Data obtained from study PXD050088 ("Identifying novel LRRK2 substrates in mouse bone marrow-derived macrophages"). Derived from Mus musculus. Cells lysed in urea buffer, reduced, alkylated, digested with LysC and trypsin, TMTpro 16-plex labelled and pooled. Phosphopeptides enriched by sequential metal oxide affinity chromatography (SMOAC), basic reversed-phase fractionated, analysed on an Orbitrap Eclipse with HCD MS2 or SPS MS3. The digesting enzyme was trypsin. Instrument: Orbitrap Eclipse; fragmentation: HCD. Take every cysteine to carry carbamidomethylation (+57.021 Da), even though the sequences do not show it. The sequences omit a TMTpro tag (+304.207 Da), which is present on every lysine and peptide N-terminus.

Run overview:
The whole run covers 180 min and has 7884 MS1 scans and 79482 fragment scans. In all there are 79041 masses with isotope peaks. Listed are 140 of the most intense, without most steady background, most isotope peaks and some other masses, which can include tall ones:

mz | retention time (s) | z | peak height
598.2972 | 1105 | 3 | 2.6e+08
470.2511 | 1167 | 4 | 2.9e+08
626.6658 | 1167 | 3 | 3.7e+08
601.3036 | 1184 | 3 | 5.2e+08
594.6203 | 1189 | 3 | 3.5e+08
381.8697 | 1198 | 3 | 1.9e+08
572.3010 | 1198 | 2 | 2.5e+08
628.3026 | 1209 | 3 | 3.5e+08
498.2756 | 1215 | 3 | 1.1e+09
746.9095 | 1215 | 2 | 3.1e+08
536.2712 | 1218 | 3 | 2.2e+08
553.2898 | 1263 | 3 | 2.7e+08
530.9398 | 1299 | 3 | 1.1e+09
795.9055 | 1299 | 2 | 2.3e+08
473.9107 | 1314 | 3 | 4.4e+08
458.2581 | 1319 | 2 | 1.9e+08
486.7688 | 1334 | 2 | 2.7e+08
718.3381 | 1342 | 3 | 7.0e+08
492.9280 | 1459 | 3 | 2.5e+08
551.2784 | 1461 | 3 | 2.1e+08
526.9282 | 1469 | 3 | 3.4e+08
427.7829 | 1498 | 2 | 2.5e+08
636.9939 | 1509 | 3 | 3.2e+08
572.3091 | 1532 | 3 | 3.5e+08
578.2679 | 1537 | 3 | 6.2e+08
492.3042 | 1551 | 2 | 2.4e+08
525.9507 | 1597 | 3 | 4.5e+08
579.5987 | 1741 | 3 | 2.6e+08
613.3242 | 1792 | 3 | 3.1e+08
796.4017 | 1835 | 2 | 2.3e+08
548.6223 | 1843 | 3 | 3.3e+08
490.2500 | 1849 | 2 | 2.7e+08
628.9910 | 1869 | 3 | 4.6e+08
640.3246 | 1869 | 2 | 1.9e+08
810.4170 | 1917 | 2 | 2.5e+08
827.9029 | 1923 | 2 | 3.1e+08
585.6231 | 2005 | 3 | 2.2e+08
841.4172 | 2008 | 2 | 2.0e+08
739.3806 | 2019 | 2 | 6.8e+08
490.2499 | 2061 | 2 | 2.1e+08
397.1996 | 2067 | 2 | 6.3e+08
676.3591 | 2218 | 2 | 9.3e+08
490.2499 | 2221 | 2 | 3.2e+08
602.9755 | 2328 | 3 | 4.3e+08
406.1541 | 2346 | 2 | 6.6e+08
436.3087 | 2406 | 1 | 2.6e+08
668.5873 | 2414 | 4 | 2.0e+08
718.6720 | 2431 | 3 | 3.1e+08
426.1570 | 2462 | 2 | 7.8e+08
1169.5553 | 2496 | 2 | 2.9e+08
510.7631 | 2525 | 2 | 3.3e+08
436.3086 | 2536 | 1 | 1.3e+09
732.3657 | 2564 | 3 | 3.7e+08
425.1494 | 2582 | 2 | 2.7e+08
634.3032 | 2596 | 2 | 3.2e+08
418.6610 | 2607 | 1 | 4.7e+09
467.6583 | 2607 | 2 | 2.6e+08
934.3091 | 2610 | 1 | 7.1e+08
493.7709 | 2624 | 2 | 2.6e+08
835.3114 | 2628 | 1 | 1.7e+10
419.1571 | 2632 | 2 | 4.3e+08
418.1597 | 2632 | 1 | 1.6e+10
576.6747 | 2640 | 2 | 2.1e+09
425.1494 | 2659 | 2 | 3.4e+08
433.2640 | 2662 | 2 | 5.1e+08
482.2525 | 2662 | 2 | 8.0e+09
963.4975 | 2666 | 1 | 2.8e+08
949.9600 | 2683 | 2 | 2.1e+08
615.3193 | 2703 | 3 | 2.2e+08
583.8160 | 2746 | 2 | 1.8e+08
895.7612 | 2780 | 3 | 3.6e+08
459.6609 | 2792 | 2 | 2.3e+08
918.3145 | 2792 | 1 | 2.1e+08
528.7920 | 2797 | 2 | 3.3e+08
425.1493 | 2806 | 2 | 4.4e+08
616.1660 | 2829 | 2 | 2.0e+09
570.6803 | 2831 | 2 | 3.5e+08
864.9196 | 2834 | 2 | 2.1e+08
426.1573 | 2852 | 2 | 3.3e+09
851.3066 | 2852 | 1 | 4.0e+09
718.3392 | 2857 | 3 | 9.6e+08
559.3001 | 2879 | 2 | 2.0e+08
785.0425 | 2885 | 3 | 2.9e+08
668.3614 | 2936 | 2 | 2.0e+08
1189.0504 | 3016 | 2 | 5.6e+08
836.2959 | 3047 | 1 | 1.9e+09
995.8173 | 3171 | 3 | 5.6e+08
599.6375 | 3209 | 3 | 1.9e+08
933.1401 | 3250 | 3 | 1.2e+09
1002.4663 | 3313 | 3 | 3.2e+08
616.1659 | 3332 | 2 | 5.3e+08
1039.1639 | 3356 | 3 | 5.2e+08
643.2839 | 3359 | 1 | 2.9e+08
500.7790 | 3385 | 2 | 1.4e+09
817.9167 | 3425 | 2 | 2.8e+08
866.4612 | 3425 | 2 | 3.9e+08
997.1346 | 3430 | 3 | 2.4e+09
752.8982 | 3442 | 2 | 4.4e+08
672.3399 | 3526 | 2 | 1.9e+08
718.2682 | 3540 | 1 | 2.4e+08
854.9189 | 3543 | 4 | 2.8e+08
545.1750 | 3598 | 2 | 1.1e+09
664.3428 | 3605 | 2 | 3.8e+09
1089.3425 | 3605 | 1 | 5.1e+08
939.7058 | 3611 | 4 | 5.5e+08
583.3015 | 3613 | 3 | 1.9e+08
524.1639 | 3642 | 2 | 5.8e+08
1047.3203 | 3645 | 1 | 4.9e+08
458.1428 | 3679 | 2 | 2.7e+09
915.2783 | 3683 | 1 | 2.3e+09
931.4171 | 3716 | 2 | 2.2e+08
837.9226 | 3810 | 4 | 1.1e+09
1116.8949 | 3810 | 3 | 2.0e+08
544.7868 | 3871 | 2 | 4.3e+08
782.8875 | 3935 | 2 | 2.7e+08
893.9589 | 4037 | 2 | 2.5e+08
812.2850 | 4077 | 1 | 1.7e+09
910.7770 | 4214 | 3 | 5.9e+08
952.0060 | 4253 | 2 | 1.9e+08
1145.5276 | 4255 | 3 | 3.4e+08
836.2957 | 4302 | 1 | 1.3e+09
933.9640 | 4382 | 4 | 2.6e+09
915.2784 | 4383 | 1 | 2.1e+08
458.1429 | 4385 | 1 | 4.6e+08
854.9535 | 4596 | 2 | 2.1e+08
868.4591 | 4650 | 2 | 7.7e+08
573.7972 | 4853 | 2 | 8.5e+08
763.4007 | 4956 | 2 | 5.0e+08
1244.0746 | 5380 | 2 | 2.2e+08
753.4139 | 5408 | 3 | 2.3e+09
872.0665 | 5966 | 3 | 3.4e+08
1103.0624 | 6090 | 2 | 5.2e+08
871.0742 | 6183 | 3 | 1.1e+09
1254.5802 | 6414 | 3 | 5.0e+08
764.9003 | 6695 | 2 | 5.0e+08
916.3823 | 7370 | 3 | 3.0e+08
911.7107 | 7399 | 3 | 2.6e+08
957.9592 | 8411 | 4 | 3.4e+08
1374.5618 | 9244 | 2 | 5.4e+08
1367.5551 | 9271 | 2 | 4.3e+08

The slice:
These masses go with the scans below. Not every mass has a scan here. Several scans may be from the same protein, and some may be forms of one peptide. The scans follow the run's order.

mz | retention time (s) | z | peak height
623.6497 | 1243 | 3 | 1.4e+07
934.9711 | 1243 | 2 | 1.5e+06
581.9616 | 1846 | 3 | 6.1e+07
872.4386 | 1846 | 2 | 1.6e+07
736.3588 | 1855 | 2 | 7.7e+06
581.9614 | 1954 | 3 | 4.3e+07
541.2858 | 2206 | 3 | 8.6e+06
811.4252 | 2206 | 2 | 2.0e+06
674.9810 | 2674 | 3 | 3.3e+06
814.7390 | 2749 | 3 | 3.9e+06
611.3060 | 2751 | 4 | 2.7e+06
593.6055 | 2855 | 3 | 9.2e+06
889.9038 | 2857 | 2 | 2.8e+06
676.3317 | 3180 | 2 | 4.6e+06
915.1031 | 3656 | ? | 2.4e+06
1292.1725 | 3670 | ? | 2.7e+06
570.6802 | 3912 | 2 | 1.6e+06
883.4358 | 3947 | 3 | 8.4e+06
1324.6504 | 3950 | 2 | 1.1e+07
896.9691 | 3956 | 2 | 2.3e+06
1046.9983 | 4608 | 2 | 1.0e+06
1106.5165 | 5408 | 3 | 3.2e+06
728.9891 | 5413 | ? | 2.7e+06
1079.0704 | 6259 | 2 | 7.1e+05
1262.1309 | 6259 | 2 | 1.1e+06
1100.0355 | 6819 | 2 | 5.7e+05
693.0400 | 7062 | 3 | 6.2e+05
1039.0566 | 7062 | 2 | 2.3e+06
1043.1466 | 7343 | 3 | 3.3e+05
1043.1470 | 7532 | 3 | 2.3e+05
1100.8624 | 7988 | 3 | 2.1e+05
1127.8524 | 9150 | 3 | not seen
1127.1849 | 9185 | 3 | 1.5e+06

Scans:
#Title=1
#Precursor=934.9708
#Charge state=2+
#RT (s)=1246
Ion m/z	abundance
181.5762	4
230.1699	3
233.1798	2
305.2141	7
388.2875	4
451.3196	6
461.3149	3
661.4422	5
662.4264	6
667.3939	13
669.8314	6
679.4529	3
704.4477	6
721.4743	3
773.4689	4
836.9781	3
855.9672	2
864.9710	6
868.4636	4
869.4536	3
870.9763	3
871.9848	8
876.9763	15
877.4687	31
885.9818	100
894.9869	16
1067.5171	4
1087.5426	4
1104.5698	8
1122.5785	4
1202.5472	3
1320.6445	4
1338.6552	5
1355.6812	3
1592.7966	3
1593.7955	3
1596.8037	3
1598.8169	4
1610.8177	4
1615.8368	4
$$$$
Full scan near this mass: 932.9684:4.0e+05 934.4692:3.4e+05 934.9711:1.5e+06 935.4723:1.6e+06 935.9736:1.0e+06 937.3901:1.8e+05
Candidates, best first:
* RSRS[+79.9663]ESDSEK: 90%
* RS[+79.9663]RSESDSEK: 5%
The site of the modification is ambiguous.
From: E3 ubiquitin-protein ligase MSL2 (Msl2, Q69ZF8)
Identified fragments (first sequence):
| m/z | ion |
|---|---|
| 451.3196 | y_1 |
| 667.3939 | y_3 |
| 869.4536 | y_5 |
| 461.3149 | b_1 |
| 704.4477 | b_3 |
| 1202.5472 | b_7 |
| 1067.5171 | y_7-H3PO4 |
| 773.4689 | b_4-H3PO4 |
| 1104.5698 | b_7-H3PO4 |
| 1320.6445 | b_9-H3PO4 |
| 885.9818 | p-H3PO4(2+) |
| 305.2141 | whole tag |

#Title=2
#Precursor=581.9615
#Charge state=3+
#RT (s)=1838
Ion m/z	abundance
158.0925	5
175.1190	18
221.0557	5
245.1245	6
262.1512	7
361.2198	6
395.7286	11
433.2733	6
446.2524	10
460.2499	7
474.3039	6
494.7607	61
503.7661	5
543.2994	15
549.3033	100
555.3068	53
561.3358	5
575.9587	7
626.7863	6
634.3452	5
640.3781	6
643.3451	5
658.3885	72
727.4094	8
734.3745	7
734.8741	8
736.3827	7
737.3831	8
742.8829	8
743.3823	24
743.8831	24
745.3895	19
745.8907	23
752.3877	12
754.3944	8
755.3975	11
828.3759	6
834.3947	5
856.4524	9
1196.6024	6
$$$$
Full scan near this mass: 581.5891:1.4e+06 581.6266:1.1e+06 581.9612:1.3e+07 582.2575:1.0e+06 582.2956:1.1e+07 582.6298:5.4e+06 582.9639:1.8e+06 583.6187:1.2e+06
Candidates, best first:
* QGSGRES[+79.9663]PSLVSR: 99%
From: Ataxin-2-like protein (Atxn2l, Q7TQH0)
Identified fragments:
| m/z | ion |
|---|---|
| 175.1190 | y_1 |
| 262.1512 | y_2 |
| 361.2198 | y_3 |
| 474.3039 | y_4 |
| 561.3358 | y_5 |
| 658.3885 | y_6 |
| 433.2733 | b_1 |
| 634.3452 | b_4 |
| 395.7286 | b_5(2+) |
| 460.2499 | b_6(2+) |
| 158.0925 | y_1-NH3 |
| 245.1245 | y_2-NH3 |
| 640.3781 | y_6-H2O |
| 727.4094 | y_7-H3PO4 |
| 856.4524 | y_8-H3PO4 |
| 494.7607 | b_7-H3PO4(2+) |
| 626.7863 | b_9-H2O(2+) |
| 643.3451 | b_10-H3PO4(2+) |
| 549.3033 | p-H3PO4(3+) |
| 575.9587 | p-H2O(3+) |

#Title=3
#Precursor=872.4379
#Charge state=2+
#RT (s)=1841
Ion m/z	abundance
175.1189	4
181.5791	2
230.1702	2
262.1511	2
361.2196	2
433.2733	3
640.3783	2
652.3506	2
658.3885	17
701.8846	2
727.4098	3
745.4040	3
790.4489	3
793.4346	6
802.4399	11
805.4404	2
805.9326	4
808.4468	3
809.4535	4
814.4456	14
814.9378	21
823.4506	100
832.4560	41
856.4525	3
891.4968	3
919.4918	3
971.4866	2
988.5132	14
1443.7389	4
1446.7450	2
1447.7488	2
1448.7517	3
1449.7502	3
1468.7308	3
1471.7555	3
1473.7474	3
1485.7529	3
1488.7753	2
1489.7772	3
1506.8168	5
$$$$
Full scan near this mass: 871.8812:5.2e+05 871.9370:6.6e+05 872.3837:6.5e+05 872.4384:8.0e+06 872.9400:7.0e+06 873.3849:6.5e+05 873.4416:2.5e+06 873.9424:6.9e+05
The same neutral mass as scan 2, in a different charge state and at about the same time. The peaks in common include that scan's b_1, y_1, y_2, y_3 and y_6.
Candidates, best first:
* QGSGRES[+79.9663]PSLVSR: 99%
From: Ataxin-2-like protein (Atxn2l, Q7TQH0)
Identified fragments:
| m/z | ion |
|---|---|
| 175.1189 | y_1 |
| 262.1511 | y_2 |
| 361.2196 | y_3 |
| 658.3885 | y_6 |
| 433.2733 | b_1 |
| 790.4489 | b_5 |
| 919.4918 | b_6 |
| 640.3783 | y_6-H2O |
| 727.4098 | y_7-H3PO4 |
| 856.4525 | y_8-H3PO4 |
| 988.5132 | b_7-H3PO4 |
| 891.4968 | a_6 |
| 823.4506 | p-H3PO4(2+) |

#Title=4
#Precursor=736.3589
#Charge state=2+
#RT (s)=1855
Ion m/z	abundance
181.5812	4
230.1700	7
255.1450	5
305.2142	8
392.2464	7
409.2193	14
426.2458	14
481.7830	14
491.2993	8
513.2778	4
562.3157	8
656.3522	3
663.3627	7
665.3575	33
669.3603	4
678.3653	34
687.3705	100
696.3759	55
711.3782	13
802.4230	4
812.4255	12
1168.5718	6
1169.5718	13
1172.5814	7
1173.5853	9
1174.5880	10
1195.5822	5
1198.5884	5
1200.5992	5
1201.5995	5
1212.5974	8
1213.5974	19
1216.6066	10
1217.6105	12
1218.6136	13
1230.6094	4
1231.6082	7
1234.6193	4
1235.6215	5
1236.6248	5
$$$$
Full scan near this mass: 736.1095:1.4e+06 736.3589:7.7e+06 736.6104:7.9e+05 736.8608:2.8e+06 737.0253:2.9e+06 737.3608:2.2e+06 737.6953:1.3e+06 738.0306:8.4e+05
Candidates, best first:
* STS[+79.9663]TPTSPGPR: 70%
* ST[+79.9663]STPTSPGPR: 25%
The site of the modification is ambiguous.
From: Ataxin-2-like protein (Atxn2l, Q7TQH0)
Identified fragments (first sequence):
| m/z | ion |
|---|---|
| 426.2458 | y_4 |
| 513.2778 | y_5 |
| 711.3782 | y_7 |
| 812.4255 | y_8 |
| 392.2464 | b_1 |
| 255.1450 | y_2-NH3 |
| 409.2193 | y_4-NH3 |
| 562.3157 | b_3-H3PO4 |
| 663.3627 | b_4-H3PO4 |
| 687.3705 | p-H3PO4(2+) |
| 305.2142 | whole tag |

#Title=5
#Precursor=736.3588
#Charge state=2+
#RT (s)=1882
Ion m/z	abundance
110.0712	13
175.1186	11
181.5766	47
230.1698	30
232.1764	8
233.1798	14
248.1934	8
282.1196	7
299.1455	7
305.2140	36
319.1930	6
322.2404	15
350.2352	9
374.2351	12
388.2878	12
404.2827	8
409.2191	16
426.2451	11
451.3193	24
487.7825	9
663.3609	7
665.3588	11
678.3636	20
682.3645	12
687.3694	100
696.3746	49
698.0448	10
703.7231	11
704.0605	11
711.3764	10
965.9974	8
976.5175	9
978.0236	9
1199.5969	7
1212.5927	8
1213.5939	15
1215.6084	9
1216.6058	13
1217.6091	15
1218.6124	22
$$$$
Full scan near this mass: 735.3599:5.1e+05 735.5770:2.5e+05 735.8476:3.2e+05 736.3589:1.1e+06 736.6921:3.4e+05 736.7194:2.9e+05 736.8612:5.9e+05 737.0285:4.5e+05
Candidates, best first:
* S[+79.9663]TSTPTSPGPR: 60%
* STST[+79.9663]PTSPGPR: 10%
* STS[+79.9663]TPTSPGPR: 10%
The site of the modification is ambiguous.
From: Ataxin-2-like protein (Atxn2l, Q7TQH0)
Identified fragments (first sequence):
| m/z | ion |
|---|---|
| 175.1186 | y_1 |
| 426.2451 | y_4 |
| 711.3764 | y_7 |
| 409.2191 | y_4-NH3 |
| 663.3609 | b_4-H3PO4 |
| 687.3694 | p-H3PO4(2+) |
| 305.2140 | whole tag |

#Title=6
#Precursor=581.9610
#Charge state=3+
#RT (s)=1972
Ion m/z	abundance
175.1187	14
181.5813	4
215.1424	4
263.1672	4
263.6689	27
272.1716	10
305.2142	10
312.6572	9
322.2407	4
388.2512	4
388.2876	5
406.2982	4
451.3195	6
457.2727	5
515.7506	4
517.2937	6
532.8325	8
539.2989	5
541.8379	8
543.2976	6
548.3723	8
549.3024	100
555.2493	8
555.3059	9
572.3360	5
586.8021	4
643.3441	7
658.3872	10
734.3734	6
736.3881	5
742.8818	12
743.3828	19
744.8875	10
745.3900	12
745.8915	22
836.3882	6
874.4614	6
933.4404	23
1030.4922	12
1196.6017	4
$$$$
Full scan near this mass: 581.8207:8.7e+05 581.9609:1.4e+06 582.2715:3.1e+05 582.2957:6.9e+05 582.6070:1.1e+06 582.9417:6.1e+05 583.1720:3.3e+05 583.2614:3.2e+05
Candidates, best first:
* QGS[+79.9663]GRESPSLVSR: 60%
* QGSGRES[+79.9663]PSLVSR: 25%
The site of the modification is ambiguous.
From: Ataxin-2-like protein (Atxn2l, Q7TQH0)
Identified fragments (first sequence):
| m/z | ion |
|---|---|
| 175.1187 | y_1 |
| 658.3872 | y_6 |
| 874.4614 | y_8 |
| 457.2727 | y_4-NH3 |
| 586.8021 | b_9-H3PO4(2+) |
| 643.3441 | b_10-H3PO4(2+) |
| 736.3881 | b_12-H3PO4(2+) |
| 549.3024 | p-H3PO4(3+) |
| 305.2142 | whole tag |

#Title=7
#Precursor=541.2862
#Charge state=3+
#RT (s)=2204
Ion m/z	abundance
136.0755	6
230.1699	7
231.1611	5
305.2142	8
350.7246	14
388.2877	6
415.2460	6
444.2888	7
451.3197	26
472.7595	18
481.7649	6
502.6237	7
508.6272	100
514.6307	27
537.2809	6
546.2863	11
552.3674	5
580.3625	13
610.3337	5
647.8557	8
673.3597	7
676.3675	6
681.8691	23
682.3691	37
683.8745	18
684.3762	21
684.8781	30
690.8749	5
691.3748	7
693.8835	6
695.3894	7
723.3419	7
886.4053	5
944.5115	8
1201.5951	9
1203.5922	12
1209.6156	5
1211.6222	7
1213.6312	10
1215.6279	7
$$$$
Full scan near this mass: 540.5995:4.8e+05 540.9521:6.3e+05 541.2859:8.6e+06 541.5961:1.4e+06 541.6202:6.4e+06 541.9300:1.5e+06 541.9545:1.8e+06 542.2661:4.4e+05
Candidates, best first:
* RIGS[+79.9663]EDEK: 99%
From: Tyrosine-protein phosphatase non-receptor type 2 (Ptpn2, Q06180)
Identified fragments:
| m/z | ion |
|---|---|
| 451.3197 | y_1 |
| 580.3625 | y_2 |
| 695.3894 | y_3 |
| 231.1611 | b_1(2+) |
| 350.7246 | b_4-H3PO4(2+) |
| 415.2460 | b_5-H3PO4(2+) |
| 944.5115 | b_6-H3PO4 |
| 472.7595 | b_6-H3PO4(2+) |
| 537.2809 | b_7-H3PO4(2+) |
| 508.6272 | p-H3PO4(3+) |
| 305.2142 | whole tag |

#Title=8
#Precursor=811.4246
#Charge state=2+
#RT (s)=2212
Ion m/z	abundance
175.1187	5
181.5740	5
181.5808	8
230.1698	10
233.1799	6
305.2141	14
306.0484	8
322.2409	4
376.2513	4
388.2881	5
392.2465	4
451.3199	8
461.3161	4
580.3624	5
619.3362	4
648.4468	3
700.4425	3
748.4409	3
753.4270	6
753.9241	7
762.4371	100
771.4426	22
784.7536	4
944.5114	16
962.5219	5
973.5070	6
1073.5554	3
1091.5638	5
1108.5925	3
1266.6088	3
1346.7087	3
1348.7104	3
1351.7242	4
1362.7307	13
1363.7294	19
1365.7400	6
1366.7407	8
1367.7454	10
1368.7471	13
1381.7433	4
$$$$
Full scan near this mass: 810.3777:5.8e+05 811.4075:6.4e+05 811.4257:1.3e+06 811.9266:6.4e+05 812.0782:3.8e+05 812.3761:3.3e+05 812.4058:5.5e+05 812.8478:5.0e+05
Candidates, best first:
* RIGS[+79.9663]EDEK: 98%
From: Tyrosine-protein phosphatase non-receptor type 2 (Ptpn2, Q06180)
Identified fragments:
| m/z | ion |
|---|---|
| 451.3199 | y_1 |
| 580.3624 | y_2 |
| 461.3161 | b_1 |
| 700.4425 | b_4-H3PO4 |
| 944.5114 | b_6-H3PO4 |
| 1073.5554 | b_7-H3PO4 |
| 762.4371 | p-H3PO4(2+) |
| 305.2141 | whole tag |

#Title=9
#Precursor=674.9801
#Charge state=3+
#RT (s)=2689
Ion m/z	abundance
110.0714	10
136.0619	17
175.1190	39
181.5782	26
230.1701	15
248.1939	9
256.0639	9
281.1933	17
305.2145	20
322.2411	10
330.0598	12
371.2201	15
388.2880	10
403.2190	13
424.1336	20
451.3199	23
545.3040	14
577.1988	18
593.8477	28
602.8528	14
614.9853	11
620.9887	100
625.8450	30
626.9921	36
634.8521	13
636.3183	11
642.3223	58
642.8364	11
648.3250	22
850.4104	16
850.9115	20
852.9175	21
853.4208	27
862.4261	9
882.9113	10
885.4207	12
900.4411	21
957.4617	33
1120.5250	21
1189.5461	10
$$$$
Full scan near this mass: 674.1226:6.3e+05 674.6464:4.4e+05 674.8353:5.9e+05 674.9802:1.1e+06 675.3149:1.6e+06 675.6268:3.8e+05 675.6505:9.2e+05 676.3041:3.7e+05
Candidates, best first:
* RQM[+15.9949]S[+79.9663]YGPEEQLER: 99%
From: Patatin-like phospholipase domain-containing protein 7 (Pnpla7, A2AJ88)
Identified fragments:
| m/z | ion |
|---|---|
| 175.1190 | y_1 |
| 545.3040 | y_4 |
| 900.4411 | y_7 |
| 957.4617 | y_8 |
| 1120.5250 | y_9 |
| 1189.5461 | y_10-H3PO4 |
| 403.2190 | b_4-H3PO4(2+) |
| 642.3223 | p-H3PO4(3+) |
| 305.2145 | whole tag |

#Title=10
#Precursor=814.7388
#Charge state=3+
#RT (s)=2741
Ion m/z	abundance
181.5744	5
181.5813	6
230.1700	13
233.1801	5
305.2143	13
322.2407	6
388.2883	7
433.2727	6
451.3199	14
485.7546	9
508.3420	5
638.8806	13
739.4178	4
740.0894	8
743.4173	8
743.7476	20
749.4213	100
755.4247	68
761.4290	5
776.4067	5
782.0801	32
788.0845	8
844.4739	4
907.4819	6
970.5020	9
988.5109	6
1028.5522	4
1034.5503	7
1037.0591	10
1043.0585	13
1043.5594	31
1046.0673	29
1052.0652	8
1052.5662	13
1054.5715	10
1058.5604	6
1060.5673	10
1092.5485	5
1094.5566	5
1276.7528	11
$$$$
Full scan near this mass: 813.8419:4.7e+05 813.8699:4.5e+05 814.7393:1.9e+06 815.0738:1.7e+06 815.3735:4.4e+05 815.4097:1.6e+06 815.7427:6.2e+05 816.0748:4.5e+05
Candidates, best first:
* QGS[+79.9663]GRES[+79.9663]PSLVSREGK: 85%
From: Ataxin-2-like protein (Atxn2l, Q7TQH0)
Identified fragments:
| m/z | ion |
|---|---|
| 451.3199 | y_1 |
| 508.3420 | y_2 |
| 1276.7528 | y_9 |
| 638.8806 | y_9(2+) |
| 433.2727 | b_1 |
| 844.4739 | y_13-H3PO4(2+) |
| 782.0801 | p-H3PO4(3+) |
| 305.2143 | whole tag |

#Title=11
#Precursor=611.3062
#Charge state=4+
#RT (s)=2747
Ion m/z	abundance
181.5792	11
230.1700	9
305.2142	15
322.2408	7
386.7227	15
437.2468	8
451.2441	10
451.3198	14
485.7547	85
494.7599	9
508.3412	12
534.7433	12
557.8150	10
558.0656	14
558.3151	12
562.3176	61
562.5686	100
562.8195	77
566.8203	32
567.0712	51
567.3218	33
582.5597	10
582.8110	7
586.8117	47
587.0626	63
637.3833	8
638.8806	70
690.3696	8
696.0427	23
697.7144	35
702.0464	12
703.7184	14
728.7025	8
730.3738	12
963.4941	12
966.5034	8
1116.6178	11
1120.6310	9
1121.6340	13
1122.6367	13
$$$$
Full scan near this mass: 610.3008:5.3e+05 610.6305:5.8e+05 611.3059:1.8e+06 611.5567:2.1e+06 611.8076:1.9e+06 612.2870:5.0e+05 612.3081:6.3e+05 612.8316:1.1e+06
The same neutral mass as scan 10, at another charge and at about the same time. The peaks in common include scan 10's y_1, y_2 and y_9(2+).
Candidates, best first:
* QGS[+79.9663]GRES[+79.9663]PSLVSREGK: 85%
From: Ataxin-2-like protein (Atxn2l, Q7TQH0)
Identified fragments:
| m/z | ion |
|---|---|
| 451.3198 | y_1 |
| 508.3412 | y_2 |
| 637.3833 | y_3 |
| 638.8806 | y_9(2+) |
| 386.7227 | b_5-H3PO4(2+) |
| 451.2441 | b_6-H3PO4(2+) |
| 534.7433 | b_7-H3PO4(2+) |
| 586.8117 | p-H3PO4(4+) |
| 305.2142 | whole tag |
| 587.0626 | p-H3PO4(4+) isotope |

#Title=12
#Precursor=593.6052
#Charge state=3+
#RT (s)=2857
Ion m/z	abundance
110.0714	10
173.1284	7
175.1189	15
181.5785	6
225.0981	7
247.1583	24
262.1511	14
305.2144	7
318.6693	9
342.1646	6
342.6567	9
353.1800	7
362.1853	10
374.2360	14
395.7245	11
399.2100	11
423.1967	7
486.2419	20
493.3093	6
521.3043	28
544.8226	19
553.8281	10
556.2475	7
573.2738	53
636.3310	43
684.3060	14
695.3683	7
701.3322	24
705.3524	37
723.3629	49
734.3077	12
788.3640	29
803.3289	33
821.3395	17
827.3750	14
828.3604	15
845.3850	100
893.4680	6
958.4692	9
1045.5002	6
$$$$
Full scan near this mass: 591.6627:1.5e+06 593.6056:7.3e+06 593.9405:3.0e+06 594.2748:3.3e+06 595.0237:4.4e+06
Candidates, best first:
* S[+79.9663]FDSLGSQSSHSR: 99%
From: Rho guanine nucleotide exchange factor 7 (Arhgef7, Q9ES28)
Identified fragments:
| m/z | ion |
|---|---|
| 175.1189 | y_1 |
| 262.1511 | y_2 |
| 399.2100 | y_3 |
| 486.2419 | y_4 |
| 573.2738 | y_5 |
| 701.3322 | y_6 |
| 788.3640 | y_7 |
| 845.3850 | y_8 |
| 423.1967 | y_8(2+) |
| 958.4692 | y_9 |
| 1045.5002 | y_10 |
| 734.3077 | b_3 |
| 821.3395 | b_4 |
| 556.2475 | y_5-NH3 |
| 684.3060 | y_6-NH3 |
| 342.1646 | y_6-H2O(2+) |
| 342.6567 | y_6-NH3(2+) |
| 827.3750 | y_8-H2O |
| 828.3604 | y_8-NH3 |
| 521.3043 | b_2-H3PO4 |
| 636.3310 | b_3-H3PO4 |
| 723.3629 | b_4-H3PO4 |
| 803.3289 | b_4-H2O |
| 893.4680 | b_6-H3PO4 |
| 225.0981 | int. SH |
| 110.0714 | immonium H |
| 305.2144 | whole tag |

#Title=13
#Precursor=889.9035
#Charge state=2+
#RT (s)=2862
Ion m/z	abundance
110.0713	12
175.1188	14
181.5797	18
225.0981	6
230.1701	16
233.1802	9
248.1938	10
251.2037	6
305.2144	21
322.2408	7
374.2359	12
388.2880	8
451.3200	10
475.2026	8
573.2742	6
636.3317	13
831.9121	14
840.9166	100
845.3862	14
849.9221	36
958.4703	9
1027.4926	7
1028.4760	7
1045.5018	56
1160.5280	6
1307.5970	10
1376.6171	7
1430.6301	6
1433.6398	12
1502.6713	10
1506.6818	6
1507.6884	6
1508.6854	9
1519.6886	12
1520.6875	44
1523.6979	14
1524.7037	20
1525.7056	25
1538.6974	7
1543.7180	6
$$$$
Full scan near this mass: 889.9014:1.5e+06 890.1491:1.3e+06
The same neutral mass as scan 12, at another charge and at about the same time. Shared peaks include that scan's y_1, y_5, y_8, y_9 and y_10.
Candidates, best first:
* S[+79.9663]FDSLGSQSSHSR: 99%
From: Rho guanine nucleotide exchange factor 7 (Arhgef7, Q9ES28)
Identified fragments:
| m/z | ion |
|---|---|
| 175.1188 | y_1 |
| 573.2742 | y_5 |
| 845.3862 | y_8 |
| 958.4703 | y_9 |
| 1045.5018 | y_10 |
| 1160.5280 | y_11 |
| 1307.5970 | y_12 |
| 1027.4926 | y_10-H2O |
| 1028.4760 | y_10-NH3 |
| 636.3317 | b_3-H3PO4 |
| 840.9166 | p-H3PO4(2+) |
| 225.0981 | int. SH |
| 110.0713 | immonium H |
| 305.2144 | whole tag |

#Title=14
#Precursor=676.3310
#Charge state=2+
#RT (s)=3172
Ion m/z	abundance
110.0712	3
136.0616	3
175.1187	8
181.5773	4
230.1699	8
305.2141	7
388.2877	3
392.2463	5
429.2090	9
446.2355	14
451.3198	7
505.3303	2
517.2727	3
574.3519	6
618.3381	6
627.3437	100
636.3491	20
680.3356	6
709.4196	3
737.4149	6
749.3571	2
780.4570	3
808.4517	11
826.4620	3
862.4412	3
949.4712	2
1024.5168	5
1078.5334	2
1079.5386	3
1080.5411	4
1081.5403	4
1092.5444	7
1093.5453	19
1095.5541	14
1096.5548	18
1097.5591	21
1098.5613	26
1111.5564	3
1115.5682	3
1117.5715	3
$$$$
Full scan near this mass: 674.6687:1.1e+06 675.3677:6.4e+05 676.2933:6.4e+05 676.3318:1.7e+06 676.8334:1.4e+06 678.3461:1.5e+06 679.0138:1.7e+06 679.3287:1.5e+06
Candidates, best first:
* SIS[+79.9663]YAPSSR: 99%
From: Isoform 2 of Myomegalin (Pde4dip, Q80YT7-2) (or a close relative)
Identified fragments:
| m/z | ion |
|---|---|
| 175.1187 | y_1 |
| 446.2355 | y_4 |
| 517.2727 | y_5 |
| 680.3356 | y_6 |
| 392.2463 | b_1 |
| 505.3303 | b_2 |
| 429.2090 | y_4-NH3 |
| 749.3571 | y_7-H3PO4 |
| 862.4412 | y_8-H3PO4 |
| 574.3519 | b_3-H3PO4 |
| 737.4149 | b_4-H3PO4 |
| 808.4517 | b_5-H3PO4 |
| 627.3437 | p-H3PO4(2+) |
| 305.2141 | whole tag |

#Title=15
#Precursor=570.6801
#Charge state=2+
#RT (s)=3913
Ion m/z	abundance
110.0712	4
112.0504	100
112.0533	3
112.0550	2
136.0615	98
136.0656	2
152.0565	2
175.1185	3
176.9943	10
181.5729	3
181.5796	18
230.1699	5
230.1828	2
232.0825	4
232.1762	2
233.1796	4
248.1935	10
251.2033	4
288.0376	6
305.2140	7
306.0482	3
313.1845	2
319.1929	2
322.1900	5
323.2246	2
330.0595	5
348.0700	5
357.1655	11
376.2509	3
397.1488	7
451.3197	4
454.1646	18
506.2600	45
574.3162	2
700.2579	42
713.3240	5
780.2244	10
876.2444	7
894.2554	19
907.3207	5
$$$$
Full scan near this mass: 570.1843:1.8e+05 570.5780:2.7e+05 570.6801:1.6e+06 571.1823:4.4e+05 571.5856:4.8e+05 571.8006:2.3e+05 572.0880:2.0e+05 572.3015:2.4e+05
Candidates, best first: unidentified

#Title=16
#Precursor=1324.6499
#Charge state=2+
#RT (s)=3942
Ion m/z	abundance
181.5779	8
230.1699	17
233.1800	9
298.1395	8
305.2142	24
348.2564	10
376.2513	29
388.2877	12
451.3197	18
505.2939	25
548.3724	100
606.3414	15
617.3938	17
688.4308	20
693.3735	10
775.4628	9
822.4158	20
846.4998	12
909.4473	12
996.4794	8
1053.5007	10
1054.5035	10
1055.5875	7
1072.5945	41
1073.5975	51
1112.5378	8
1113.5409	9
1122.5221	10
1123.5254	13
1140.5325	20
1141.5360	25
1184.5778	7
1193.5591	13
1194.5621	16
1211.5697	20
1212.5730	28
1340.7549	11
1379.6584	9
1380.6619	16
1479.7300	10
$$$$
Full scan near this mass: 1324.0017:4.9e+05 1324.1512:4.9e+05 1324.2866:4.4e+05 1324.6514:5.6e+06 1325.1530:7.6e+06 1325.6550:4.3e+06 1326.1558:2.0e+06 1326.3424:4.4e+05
Candidates, best first:
* AETSESSGSAPAVPEASAS[+79.9663]PK: 99%
From: Methyl-CpG-binding protein 2 (Mecp2, Q9Z2D6)
Identified fragments:
| m/z | ion |
|---|---|
| 451.3197 | y_1 |
| 548.3724 | y_2 |
| 376.2513 | b_1 |
| 505.2939 | b_2 |
| 606.3414 | b_3 |
| 693.3735 | b_4 |
| 822.4158 | b_5 |
| 909.4473 | b_6 |
| 996.4794 | b_7 |
| 1053.5007 | b_8 |
| 1140.5325 | b_9 |
| 1211.5697 | b_10 |
| 1379.6584 | b_12 |
| 617.3938 | y_3-H3PO4 |
| 688.4308 | y_4-H3PO4 |
| 775.4628 | y_5-H3PO4 |
| 846.4998 | y_6-H3PO4 |
| 1072.5945 | y_8-H3PO4 |
| 1122.5221 | b_9-H2O |
| 1193.5591 | b_10-H2O |
| 348.2564 | a_1 |
| 1112.5378 | a_9 |
| 298.1395 | int. PEA |
| 305.2142 | whole tag |
| 1054.5035 | b_8 isotope |
| 1073.5975 | y_8-H3PO4 isotope |
| 1113.5409 | a_9 isotope |
| 1123.5254 | b_9-H2O isotope |
| 1141.5360 | b_9 isotope |
| 1194.5621 | b_10-H2O isotope |
| 1212.5730 | b_10 isotope |

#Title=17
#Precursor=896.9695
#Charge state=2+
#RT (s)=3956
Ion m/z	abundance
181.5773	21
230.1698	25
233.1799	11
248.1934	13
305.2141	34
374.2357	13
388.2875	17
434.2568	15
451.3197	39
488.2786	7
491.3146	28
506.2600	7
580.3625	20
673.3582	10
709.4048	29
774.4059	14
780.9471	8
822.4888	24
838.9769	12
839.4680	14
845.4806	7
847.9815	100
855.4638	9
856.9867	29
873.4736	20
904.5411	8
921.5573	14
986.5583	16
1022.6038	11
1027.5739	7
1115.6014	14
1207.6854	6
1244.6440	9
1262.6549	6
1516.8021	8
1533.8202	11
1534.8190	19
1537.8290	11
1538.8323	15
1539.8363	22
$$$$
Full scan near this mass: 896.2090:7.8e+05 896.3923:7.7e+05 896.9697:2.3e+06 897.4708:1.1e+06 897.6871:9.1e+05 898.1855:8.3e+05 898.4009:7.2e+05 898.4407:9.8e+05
Candidates, best first:
* S[+79.9663]NGQTVIEEK: 99%
From: Rho guanine nucleotide exchange factor 7 (Arhgef7, Q9ES28)
Identified fragments:
| m/z | ion |
|---|---|
| 451.3197 | y_1 |
| 580.3625 | y_2 |
| 709.4048 | y_3 |
| 822.4888 | y_4 |
| 921.5573 | y_5 |
| 1022.6038 | y_6 |
| 1207.6854 | y_8 |
| 488.2786 | b_2-H3PO4 |
| 673.3582 | b_4-H3PO4 |
| 774.4059 | b_5-H3PO4 |
| 873.4736 | b_6-H3PO4 |
| 986.5583 | b_7-H3PO4 |
| 1115.6014 | b_8-H3PO4 |
| 1244.6440 | b_9-H3PO4 |
| 847.9815 | p-H3PO4(2+) |
| 305.2141 | whole tag |

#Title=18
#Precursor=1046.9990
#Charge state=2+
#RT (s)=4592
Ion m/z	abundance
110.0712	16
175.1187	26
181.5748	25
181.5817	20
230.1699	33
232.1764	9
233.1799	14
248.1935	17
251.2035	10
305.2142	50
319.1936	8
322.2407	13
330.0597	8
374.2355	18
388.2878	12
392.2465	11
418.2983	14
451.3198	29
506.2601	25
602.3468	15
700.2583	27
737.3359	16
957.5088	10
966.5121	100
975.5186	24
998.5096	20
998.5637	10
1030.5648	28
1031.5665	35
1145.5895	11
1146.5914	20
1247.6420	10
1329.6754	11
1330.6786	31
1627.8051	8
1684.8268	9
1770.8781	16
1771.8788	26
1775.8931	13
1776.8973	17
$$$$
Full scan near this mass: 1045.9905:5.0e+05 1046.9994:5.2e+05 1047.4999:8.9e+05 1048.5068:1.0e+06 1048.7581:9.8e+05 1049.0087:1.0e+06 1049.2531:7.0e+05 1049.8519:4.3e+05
Candidates, best first:
* S[+79.9663]LDM[+15.9949]TDNTNSQLVVR: 85%
From: Rho guanine nucleotide exchange factor 7 (Arhgef7, Q9ES28)
Identified fragments:
| m/z | ion |
|---|---|
| 175.1187 | y_1 |
| 1030.5648 | y_9 |
| 1145.5895 | y_10 |
| 1329.6754 | y_12-CH4SO |
| 602.3468 | b_3-H3PO4 |
| 305.2142 | whole tag |
| 1031.5665 | y_9 isotope |

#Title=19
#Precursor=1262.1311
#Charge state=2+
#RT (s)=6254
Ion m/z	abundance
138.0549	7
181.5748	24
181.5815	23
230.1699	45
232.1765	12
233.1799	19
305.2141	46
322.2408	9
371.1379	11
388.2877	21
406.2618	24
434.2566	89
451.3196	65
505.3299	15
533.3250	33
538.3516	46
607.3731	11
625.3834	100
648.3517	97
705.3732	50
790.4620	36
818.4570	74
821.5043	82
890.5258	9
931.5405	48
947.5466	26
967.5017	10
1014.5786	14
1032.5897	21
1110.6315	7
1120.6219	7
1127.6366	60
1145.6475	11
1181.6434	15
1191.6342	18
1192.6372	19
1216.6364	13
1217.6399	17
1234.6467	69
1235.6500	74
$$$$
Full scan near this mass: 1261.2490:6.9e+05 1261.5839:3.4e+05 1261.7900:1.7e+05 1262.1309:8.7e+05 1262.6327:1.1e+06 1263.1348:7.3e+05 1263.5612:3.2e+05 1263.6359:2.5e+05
Candidates, best first:
* EVDGLLTSDPM[+15.9949]GS[+79.9663]PVSSK: 99%
From: Ataxin-2-like protein (Atxn2l, Q7TQH0)
Identified fragments:
| m/z | ion |
|---|---|
| 451.3196 | y_1 |
| 538.3516 | y_2 |
| 625.3834 | y_3 |
| 821.5043 | y_5 |
| 434.2566 | b_1 |
| 533.3250 | b_2 |
| 648.3517 | b_3 |
| 705.3732 | b_4 |
| 818.4570 | b_5 |
| 931.5405 | b_6 |
| 1032.5897 | b_7 |
| 1234.6467 | b_9 |
| 607.3731 | y_3-H2O |
| 890.5258 | y_6-H3PO4 |
| 947.5466 | y_7-H3PO4 |
| 1191.6342 | y_9-H3PO4 |
| 1014.5786 | b_7-H2O |
| 1216.6364 | b_9-H2O |
| 406.2618 | a_1 |
| 505.3299 | a_2 |
| 790.4620 | a_5 |
| 305.2141 | whole tag |
| 1192.6372 | y_9-H3PO4 isotope |
| 1217.6399 | b_9-H2O isotope |
| 1235.6500 | b_9 isotope |

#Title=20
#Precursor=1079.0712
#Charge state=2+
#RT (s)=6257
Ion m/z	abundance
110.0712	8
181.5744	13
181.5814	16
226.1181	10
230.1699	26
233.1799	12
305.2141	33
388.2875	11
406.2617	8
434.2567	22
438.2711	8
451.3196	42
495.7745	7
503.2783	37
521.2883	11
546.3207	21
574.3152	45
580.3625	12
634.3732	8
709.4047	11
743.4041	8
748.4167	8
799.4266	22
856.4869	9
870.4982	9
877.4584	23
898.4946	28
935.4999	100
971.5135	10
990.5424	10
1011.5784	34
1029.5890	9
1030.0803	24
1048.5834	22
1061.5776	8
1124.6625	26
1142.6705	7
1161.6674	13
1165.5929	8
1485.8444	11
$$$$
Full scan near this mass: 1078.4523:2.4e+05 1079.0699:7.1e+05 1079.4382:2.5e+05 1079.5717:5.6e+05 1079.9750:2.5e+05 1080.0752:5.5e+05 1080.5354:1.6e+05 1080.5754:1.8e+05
Candidates, best first:
* ES[+79.9663]APQVLLPEEEK: 99%
From: Rho guanine nucleotide exchange factor 7 (Arhgef7, Q9ES28)
Identified fragments:
| m/z | ion |
|---|---|
| 451.3196 | y_1 |
| 580.3625 | y_2 |
| 709.4047 | y_3 |
| 935.4999 | y_5 |
| 1048.5834 | y_6 |
| 1161.6674 | y_7 |
| 1485.8444 | y_10 |
| 434.2567 | b_1 |
| 503.2783 | b_2-H3PO4 |
| 574.3152 | b_3-H3PO4 |
| 799.4266 | b_5-H3PO4 |
| 898.4946 | b_6-H3PO4 |
| 1011.5784 | b_7-H3PO4 |
| 1124.6625 | b_8-H3PO4 |
| 406.2617 | a_1 |
| 1030.0803 | p-H3PO4(2+) |
| 226.1181 | int. PQ |
| 438.2711 | int. PQVL |
| 305.2141 | whole tag |

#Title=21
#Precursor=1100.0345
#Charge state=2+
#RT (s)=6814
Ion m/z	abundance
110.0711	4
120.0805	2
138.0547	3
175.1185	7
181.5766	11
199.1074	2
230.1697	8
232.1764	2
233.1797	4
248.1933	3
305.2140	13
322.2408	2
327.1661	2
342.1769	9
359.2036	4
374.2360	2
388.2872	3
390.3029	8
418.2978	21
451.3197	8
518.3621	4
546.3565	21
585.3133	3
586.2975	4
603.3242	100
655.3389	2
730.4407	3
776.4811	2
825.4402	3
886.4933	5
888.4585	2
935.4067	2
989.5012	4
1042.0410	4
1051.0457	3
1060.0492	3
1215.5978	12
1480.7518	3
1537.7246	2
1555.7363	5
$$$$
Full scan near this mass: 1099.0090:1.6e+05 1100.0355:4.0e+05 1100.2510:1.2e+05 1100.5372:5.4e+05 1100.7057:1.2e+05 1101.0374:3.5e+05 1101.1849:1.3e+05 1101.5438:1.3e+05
Candidates, best first:
* LQPSSS[+79.9663]PETGLDPFPSR: 80%
* LQPSS[+79.9663]SPETGLDPFPSR: 20%
The site of the modification is ambiguous.
From: Ataxin-2-like protein (Atxn2l, Q7TQH0)
Identified fragments (first sequence):
| m/z | ion |
|---|---|
| 175.1185 | y_1 |
| 359.2036 | y_3 |
| 603.3242 | y_5 |
| 888.4585 | y_8 |
| 989.5012 | y_9 |
| 1215.5978 | y_11 |
| 418.2978 | b_1 |
| 546.3565 | b_2 |
| 730.4407 | b_4 |
| 342.1769 | y_3-NH3 |
| 585.3133 | y_5-H2O |
| 586.2975 | y_5-NH3 |
| 1555.7363 | y_15-H3PO4 |
| 886.4933 | b_6-H3PO4 |
| 390.3029 | a_1 |
| 518.3621 | a_2 |
| 1051.0457 | p-H3PO4(2+) |
| 120.0805 | immonium F |
| 305.2140 | whole tag |

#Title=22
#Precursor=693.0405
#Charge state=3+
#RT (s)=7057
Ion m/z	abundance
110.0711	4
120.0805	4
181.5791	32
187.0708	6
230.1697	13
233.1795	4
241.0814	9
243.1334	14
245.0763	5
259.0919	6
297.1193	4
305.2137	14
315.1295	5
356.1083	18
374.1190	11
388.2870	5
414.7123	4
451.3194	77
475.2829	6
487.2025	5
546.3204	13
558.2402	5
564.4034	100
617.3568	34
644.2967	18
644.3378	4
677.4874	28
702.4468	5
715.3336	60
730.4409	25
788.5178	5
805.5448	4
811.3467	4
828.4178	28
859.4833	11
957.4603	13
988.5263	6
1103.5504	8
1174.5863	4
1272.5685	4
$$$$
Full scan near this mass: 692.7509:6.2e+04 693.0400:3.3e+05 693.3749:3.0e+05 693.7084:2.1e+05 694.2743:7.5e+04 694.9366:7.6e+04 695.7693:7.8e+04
Candidates, best first:
* S[+79.9663]TAALEEDAQILK: 65%
* ST[+79.9663]AALEEDAQILK: 35%
The site of the modification is ambiguous.
From: Rho guanine nucleotide exchange factor 7 (Arhgef7, Q9ES28) (or a close relative)
Identified fragments (first sequence):
| m/z | ion |
|---|---|
| 451.3194 | y_1 |
| 564.4034 | y_2 |
| 677.4874 | y_3 |
| 805.5448 | y_4 |
| 644.2967 | b_3 |
| 715.3336 | b_4 |
| 828.4178 | b_5 |
| 957.4603 | b_6 |
| 1272.5685 | b_9 |
| 788.5178 | y_4-NH3 |
| 475.2829 | b_2-H3PO4 |
| 546.3204 | b_3-H3PO4 |
| 617.3568 | b_4-H3PO4 |
| 730.4409 | b_5-H3PO4 |
| 859.4833 | b_6-H3PO4 |
| 988.5263 | b_7-H3PO4 |
| 1103.5504 | b_8-H3PO4 |
| 1174.5863 | b_9-H3PO4 |
| 187.0708 | int. DA |
| 241.0814 | int. EE-H2O |
| 243.1334 | int. LE |
| 245.0763 | int. ED |
| 259.0919 | int. EE |
| 315.1295 | int. DAQ |
| 356.1083 | int. EED-H2O |
| 374.1190 | int. EED |
| 487.2025 | int. LEED |
| 305.2137 | whole tag |

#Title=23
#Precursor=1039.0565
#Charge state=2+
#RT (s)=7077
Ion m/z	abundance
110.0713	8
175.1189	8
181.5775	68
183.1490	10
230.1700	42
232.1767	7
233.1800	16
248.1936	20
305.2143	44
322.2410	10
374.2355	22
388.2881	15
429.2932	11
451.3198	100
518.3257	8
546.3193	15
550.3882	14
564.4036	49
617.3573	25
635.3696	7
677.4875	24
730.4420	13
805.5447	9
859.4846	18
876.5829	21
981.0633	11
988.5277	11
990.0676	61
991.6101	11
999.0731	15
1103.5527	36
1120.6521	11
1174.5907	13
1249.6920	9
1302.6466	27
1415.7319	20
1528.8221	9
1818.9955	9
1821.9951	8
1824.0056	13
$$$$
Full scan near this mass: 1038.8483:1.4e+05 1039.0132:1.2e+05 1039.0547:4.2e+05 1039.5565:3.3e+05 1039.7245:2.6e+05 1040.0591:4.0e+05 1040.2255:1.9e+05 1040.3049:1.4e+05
Candidates, best first:
* S[+79.9663]TAALEEDAQILK: 98%
From: Rho guanine nucleotide exchange factor 7 (Arhgef7, Q9ES28) (or a close relative)
Identified fragments:
| m/z | ion |
|---|---|
| 451.3198 | y_1 |
| 564.4036 | y_2 |
| 677.4875 | y_3 |
| 805.5447 | y_4 |
| 876.5829 | y_5 |
| 991.6101 | y_6 |
| 1120.6521 | y_7 |
| 1249.6920 | y_8 |
| 546.3193 | b_3-H3PO4 |
| 617.3573 | b_4-H3PO4 |
| 730.4420 | b_5-H3PO4 |
| 859.4846 | b_6-H3PO4 |
| 988.5277 | b_7-H3PO4 |
| 1103.5527 | b_8-H3PO4 |
| 1174.5907 | b_9-H3PO4 |
| 1302.6466 | b_10-H3PO4 |
| 1415.7319 | b_11-H3PO4 |
| 1528.8221 | b_12-H3PO4 |
| 990.0676 | p-H3PO4(2+) |
| 305.2143 | whole tag |

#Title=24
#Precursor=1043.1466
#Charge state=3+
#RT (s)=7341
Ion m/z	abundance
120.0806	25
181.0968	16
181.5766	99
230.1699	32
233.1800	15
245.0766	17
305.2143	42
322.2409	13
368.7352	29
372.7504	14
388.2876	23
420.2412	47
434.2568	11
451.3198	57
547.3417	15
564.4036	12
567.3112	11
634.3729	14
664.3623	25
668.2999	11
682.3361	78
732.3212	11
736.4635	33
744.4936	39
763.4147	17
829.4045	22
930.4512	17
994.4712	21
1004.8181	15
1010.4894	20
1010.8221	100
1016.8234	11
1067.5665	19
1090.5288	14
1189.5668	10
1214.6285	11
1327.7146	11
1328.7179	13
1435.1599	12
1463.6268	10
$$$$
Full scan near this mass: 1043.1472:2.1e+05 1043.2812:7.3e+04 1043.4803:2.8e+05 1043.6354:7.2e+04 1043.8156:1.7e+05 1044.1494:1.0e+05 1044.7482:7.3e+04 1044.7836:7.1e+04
Candidates, best first:
* DFDFTSTAAS[+79.9663]EEDLFSEDERK: 80%
* DFDFTS[+79.9663]TAASEEDLFSEDERK: 15%
* DFDFTST[+79.9663]AASEEDLFSEDERK: 5%
The site of the modification is ambiguous.
From: Cysteine protease ATG4C (Atg4c, Q811C2)
Identified fragments (first sequence):
| m/z | ion |
|---|---|
| 451.3198 | y_1 |
| 736.4635 | y_3 |
| 368.7352 | y_3(2+) |
| 1067.5665 | y_6 |
| 1214.6285 | y_7 |
| 1327.7146 | y_8 |
| 664.3623 | y_8(2+) |
| 420.2412 | b_1 |
| 567.3112 | b_2 |
| 682.3361 | b_3 |
| 829.4045 | b_4 |
| 930.4512 | b_5 |
| 1189.5668 | b_8 |
| 1010.4894 | p-H3PO4(3+) |
| 245.0766 | int. ED |
| 120.0806 | immonium F |
| 305.2143 | whole tag |
| 1328.7179 | y_8 isotope |

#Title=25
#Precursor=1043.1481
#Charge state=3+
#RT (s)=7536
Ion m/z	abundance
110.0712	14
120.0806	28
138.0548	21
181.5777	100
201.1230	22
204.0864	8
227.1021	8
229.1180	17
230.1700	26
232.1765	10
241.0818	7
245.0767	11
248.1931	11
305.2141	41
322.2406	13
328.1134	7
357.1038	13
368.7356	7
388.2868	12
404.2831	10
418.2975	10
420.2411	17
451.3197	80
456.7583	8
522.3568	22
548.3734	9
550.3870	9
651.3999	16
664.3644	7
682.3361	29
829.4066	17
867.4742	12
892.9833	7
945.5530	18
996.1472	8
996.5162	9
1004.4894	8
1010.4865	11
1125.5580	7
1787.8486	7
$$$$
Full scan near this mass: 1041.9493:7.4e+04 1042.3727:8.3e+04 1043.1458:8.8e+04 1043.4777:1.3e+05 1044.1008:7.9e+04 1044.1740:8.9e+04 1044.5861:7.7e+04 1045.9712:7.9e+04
Candidates, best first:
* DFDFTS[+79.9663]TAASEEDLFSEDERK: 45%
* DFDFT[+79.9663]STAASEEDLFSEDERK: 20%
* DFDFTST[+79.9663]AASEEDLFSEDERK: 15%
* DFDFTSTAAS[+79.9663]EEDLFSEDERK: 5%
The site of the modification is ambiguous.
From: Cysteine protease ATG4C (Atg4c, Q811C2)
Identified fragments (first sequence):
| m/z | ion |
|---|---|
| 451.3197 | y_1 |
| 368.7356 | y_3(2+) |
| 664.3644 | y_8(2+) |
| 1787.8486 | y_12 |
| 420.2411 | b_1 |
| 682.3361 | b_3 |
| 829.4066 | b_4 |
| 1010.4865 | p-H3PO4(3+) |
| 120.0806 | immonium F |
| 305.2141 | whole tag |

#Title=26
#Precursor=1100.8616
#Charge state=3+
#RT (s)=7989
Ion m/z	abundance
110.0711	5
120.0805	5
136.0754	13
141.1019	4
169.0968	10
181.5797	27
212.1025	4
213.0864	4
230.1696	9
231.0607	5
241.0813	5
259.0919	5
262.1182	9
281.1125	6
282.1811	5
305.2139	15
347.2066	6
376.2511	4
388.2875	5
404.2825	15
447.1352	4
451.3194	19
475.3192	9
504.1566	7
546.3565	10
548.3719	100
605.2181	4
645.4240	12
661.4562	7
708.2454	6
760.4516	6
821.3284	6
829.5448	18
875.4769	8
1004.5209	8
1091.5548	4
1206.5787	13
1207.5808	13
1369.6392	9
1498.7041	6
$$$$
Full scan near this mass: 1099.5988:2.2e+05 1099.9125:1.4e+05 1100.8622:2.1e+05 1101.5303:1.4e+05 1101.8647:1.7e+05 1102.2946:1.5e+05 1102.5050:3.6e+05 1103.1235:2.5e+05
Candidates, best first:
* VAAVDDESDYQTEY[+79.9663]EEELPAIPK selected as M+1: 60%
* VAAVDDESDYQT[+79.9663]EYEEELPAIPK selected as M+1: 35%
The site of the modification is ambiguous.
From: Patatin-like phospholipase domain-containing protein 7 (Pnpla7, A2AJ88)
Identified fragments (first sequence):
| m/z | ion |
|---|---|
| 451.3194 | y_1 |
| 548.3719 | y_2 |
| 661.4562 | y_3 |
| 829.5448 | y_5 |
| 404.2825 | b_1 |
| 475.3192 | b_2 |
| 546.3565 | b_3 |
| 645.4240 | b_4 |
| 760.4516 | b_5 |
| 875.4769 | b_6 |
| 1004.5209 | b_7 |
| 1091.5548 | b_8 |
| 1206.5787 | b_9 |
| 1369.6392 | b_10 |
| 141.1019 | int. PA-CO |
| 169.0968 | int. PA |
| 231.0607 | int. DD |
| 241.0813 | int. EE-H2O |
| 259.0919 | int. EE |
| 282.1811 | int. LPA |
| 447.1352 | int. DDES |
| 136.0754 | immonium Y |
| 305.2139 | whole tag |
| 1207.5808 | b_9 isotope |

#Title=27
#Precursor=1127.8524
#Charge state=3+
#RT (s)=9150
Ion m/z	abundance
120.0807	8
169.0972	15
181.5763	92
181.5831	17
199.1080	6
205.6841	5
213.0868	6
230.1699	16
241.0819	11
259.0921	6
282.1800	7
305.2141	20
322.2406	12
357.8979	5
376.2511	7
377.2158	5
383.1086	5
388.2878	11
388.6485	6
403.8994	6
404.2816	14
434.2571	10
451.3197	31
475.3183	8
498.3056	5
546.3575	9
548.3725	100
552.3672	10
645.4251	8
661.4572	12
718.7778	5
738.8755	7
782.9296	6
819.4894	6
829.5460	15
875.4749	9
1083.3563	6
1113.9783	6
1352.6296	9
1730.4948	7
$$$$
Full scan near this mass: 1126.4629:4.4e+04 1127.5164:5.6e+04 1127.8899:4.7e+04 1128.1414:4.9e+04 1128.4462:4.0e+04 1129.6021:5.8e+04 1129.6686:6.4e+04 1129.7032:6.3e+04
Candidates, best first:
* VAAVDDES[+79.9663]DY[+79.9663]QTEYEEELPAIPK selected as M+2: 20%
* VAAVDDESDY[+79.9663]QTEY[+79.9663]EEELPAIPK selected as M+2: 20%
* VAAVDDES[+79.9663]DYQTEY[+79.9663]EEELPAIPK selected as M+2: 20%
* VAAVDDES[+79.9663]DYQT[+79.9663]EYEEELPAIPK selected as M+2: 15%
The site of the modification is ambiguous.
From: Patatin-like phospholipase domain-containing protein 7 (Pnpla7, A2AJ88), if the peptide is right
Identified fragments (first sequence):
| m/z | ion |
|---|---|
| 451.3197 | y_1 |
| 548.3725 | y_2 |
| 661.4572 | y_3 |
| 829.5460 | y_5 |
| 404.2816 | b_1 |
| 475.3183 | b_2 |
| 546.3575 | b_3 |
| 645.4251 | b_4 |
| 875.4749 | b_6 |
| 282.1800 | int. LPA |
| 305.2141 | whole tag |

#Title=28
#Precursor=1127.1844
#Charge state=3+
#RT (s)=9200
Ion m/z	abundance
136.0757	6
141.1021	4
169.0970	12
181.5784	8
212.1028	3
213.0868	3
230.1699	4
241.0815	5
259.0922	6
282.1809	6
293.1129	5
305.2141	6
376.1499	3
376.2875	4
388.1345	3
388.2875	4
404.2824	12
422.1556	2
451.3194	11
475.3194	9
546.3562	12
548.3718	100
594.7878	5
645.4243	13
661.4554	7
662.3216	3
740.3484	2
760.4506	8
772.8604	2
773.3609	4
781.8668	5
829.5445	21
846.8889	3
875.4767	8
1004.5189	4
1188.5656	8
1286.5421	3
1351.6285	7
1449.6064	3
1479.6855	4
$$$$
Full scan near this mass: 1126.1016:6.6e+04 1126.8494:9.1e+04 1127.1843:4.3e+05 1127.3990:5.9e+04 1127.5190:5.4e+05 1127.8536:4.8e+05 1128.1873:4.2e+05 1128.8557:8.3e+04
Candidates, best first:
* VAAVDDES[+79.9663]DYQTEY[+79.9663]EEELPAIPK: 75%
* VAAVDDES[+79.9663]DYQT[+79.9663]EYEEELPAIPK: 25%
The site of the modification is ambiguous.
From: Patatin-like phospholipase domain-containing protein 7 (Pnpla7, A2AJ88)
Identified fragments (first sequence):
| m/z | ion |
|---|---|
| 451.3194 | y_1 |
| 548.3718 | y_2 |
| 661.4554 | y_3 |
| 829.5445 | y_5 |
| 404.2824 | b_1 |
| 475.3194 | b_2 |
| 546.3562 | b_3 |
| 645.4243 | b_4 |
| 760.4506 | b_5 |
| 875.4767 | b_6 |
| 1004.5189 | b_7 |
| 1286.5421 | b_9 |
| 1449.6064 | b_10 |
| 1188.5656 | b_9-H3PO4 |
| 1351.6285 | b_10-H3PO4 |
| 1479.6855 | b_11-H3PO4 |
| 376.2875 | a_1 |
| 141.1021 | int. PA-CO |
| 169.0970 | int. PA |
| 241.0815 | int. EE-H2O |
| 259.0922 | int. EE |
| 282.1809 | int. LPA |
| 388.1345 | int. EEE |
| 136.0757 | immonium Y |
| 305.2141 | whole tag |

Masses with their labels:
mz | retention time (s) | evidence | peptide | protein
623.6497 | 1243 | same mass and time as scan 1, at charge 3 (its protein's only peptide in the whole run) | RSRS[+79.9663]ESDSEK (site uncertain) | Msl2 (rests on one peptide)
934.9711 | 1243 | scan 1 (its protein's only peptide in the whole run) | RSRS[+79.9663]ESDSEK (site uncertain) | Msl2 (rests on one peptide)
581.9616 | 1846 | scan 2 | QGSGRES[+79.9663]PSLVSR | Atxn2l
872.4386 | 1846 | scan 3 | QGSGRES[+79.9663]PSLVSR | Atxn2l
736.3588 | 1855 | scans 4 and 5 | STS[+79.9663]TPTSPGPR (site uncertain) | Atxn2l
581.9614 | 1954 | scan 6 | QGS[+79.9663]GRESPSLVSR (site uncertain) | Atxn2l
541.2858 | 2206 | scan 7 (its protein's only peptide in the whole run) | RIGS[+79.9663]EDEK | Ptpn2 (rests on one peptide)
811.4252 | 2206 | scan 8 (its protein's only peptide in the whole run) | RIGS[+79.9663]EDEK | Ptpn2 (rests on one peptide)
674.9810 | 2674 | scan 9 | RQM[+15.9949]S[+79.9663]YGPEEQLER | Pnpla7
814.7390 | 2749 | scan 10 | QGS[+79.9663]GRES[+79.9663]PSLVSREGK | Atxn2l
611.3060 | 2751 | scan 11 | QGS[+79.9663]GRES[+79.9663]PSLVSREGK | Atxn2l
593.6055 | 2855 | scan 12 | S[+79.9663]FDSLGSQSSHSR | Arhgef7
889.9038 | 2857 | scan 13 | S[+79.9663]FDSLGSQSSHSR | Arhgef7
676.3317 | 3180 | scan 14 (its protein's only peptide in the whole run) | SIS[+79.9663]YAPSSR | Pde4dip (or a close relative) (rests on one peptide)
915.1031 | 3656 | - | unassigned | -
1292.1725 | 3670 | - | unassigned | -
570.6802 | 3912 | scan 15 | unassigned | -
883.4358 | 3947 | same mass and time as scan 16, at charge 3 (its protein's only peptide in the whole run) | AETSESSGSAPAVPEASAS[+79.9663]PK | Mecp2 (rests on one peptide)
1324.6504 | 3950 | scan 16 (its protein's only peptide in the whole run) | AETSESSGSAPAVPEASAS[+79.9663]PK | Mecp2 (rests on one peptide)
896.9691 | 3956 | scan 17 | S[+79.9663]NGQTVIEEK | Arhgef7
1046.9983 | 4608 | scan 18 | S[+79.9663]LDM[+15.9949]TDNTNSQLVVR | Arhgef7
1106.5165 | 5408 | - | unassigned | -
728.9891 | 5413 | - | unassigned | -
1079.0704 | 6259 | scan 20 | ES[+79.9663]APQVLLPEEEK | Arhgef7
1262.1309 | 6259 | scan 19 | EVDGLLTSDPM[+15.9949]GS[+79.9663]PVSSK | Atxn2l
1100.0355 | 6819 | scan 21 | LQPSSS[+79.9663]PETGLDPFPSR (site uncertain) | Atxn2l
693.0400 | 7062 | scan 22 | S[+79.9663]TAALEEDAQILK (site uncertain) | Arhgef7 (or a close relative)
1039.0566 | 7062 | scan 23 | S[+79.9663]TAALEEDAQILK | Arhgef7 (or a close relative)
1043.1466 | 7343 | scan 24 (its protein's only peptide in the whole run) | DFDFTSTAAS[+79.9663]EEDLFSEDERK (site uncertain) | Atg4c (rests on one peptide)
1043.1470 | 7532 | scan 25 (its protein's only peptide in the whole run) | DFDFTS[+79.9663]TAASEEDLFSEDERK (site uncertain) | Atg4c (rests on one peptide)
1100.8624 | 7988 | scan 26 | VAAVDDESDYQTEY[+79.9663]EEELPAIPK selected as M+1 (site uncertain) | Pnpla7
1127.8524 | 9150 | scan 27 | VAAVDDES[+79.9663]DY[+79.9663]QTEYEEELPAIPK selected as M+2 (only a guess) | Pnpla7, if the peptide is right
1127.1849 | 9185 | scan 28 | VAAVDDES[+79.9663]DYQTEY[+79.9663]EEELPAIPK (site uncertain) | Pnpla7

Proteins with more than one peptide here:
- Scans 2, 3, 4, 5, 6, 10, 11, 19 and 21: 5 peptides of Ataxin-2-like protein (Atxn2l, Q7TQH0). These scans cover residues 331-346, 557-573, 585-602 and 681-691 of its 1049 residues.
- Scans 9, 26 and 28: 2 peptides of Patatin-like phospholipase domain-containing protein 7 (Pnpla7, A2AJ88). These scans cover residues 338-350 and 1273-1295 of its 1352 residues. Scan 27 may belong here too.
- Scans 12, 13, 17, 18, 20, 22 and 23: 5 peptides of Rho guanine nucleotide exchange factor 7 (Arhgef7, Q9ES28). These scans cover residues 132-144, 155-169, 682-694, 775-787 and 795-804 of its 862 residues. 1 of the peptides could also come from a close relative.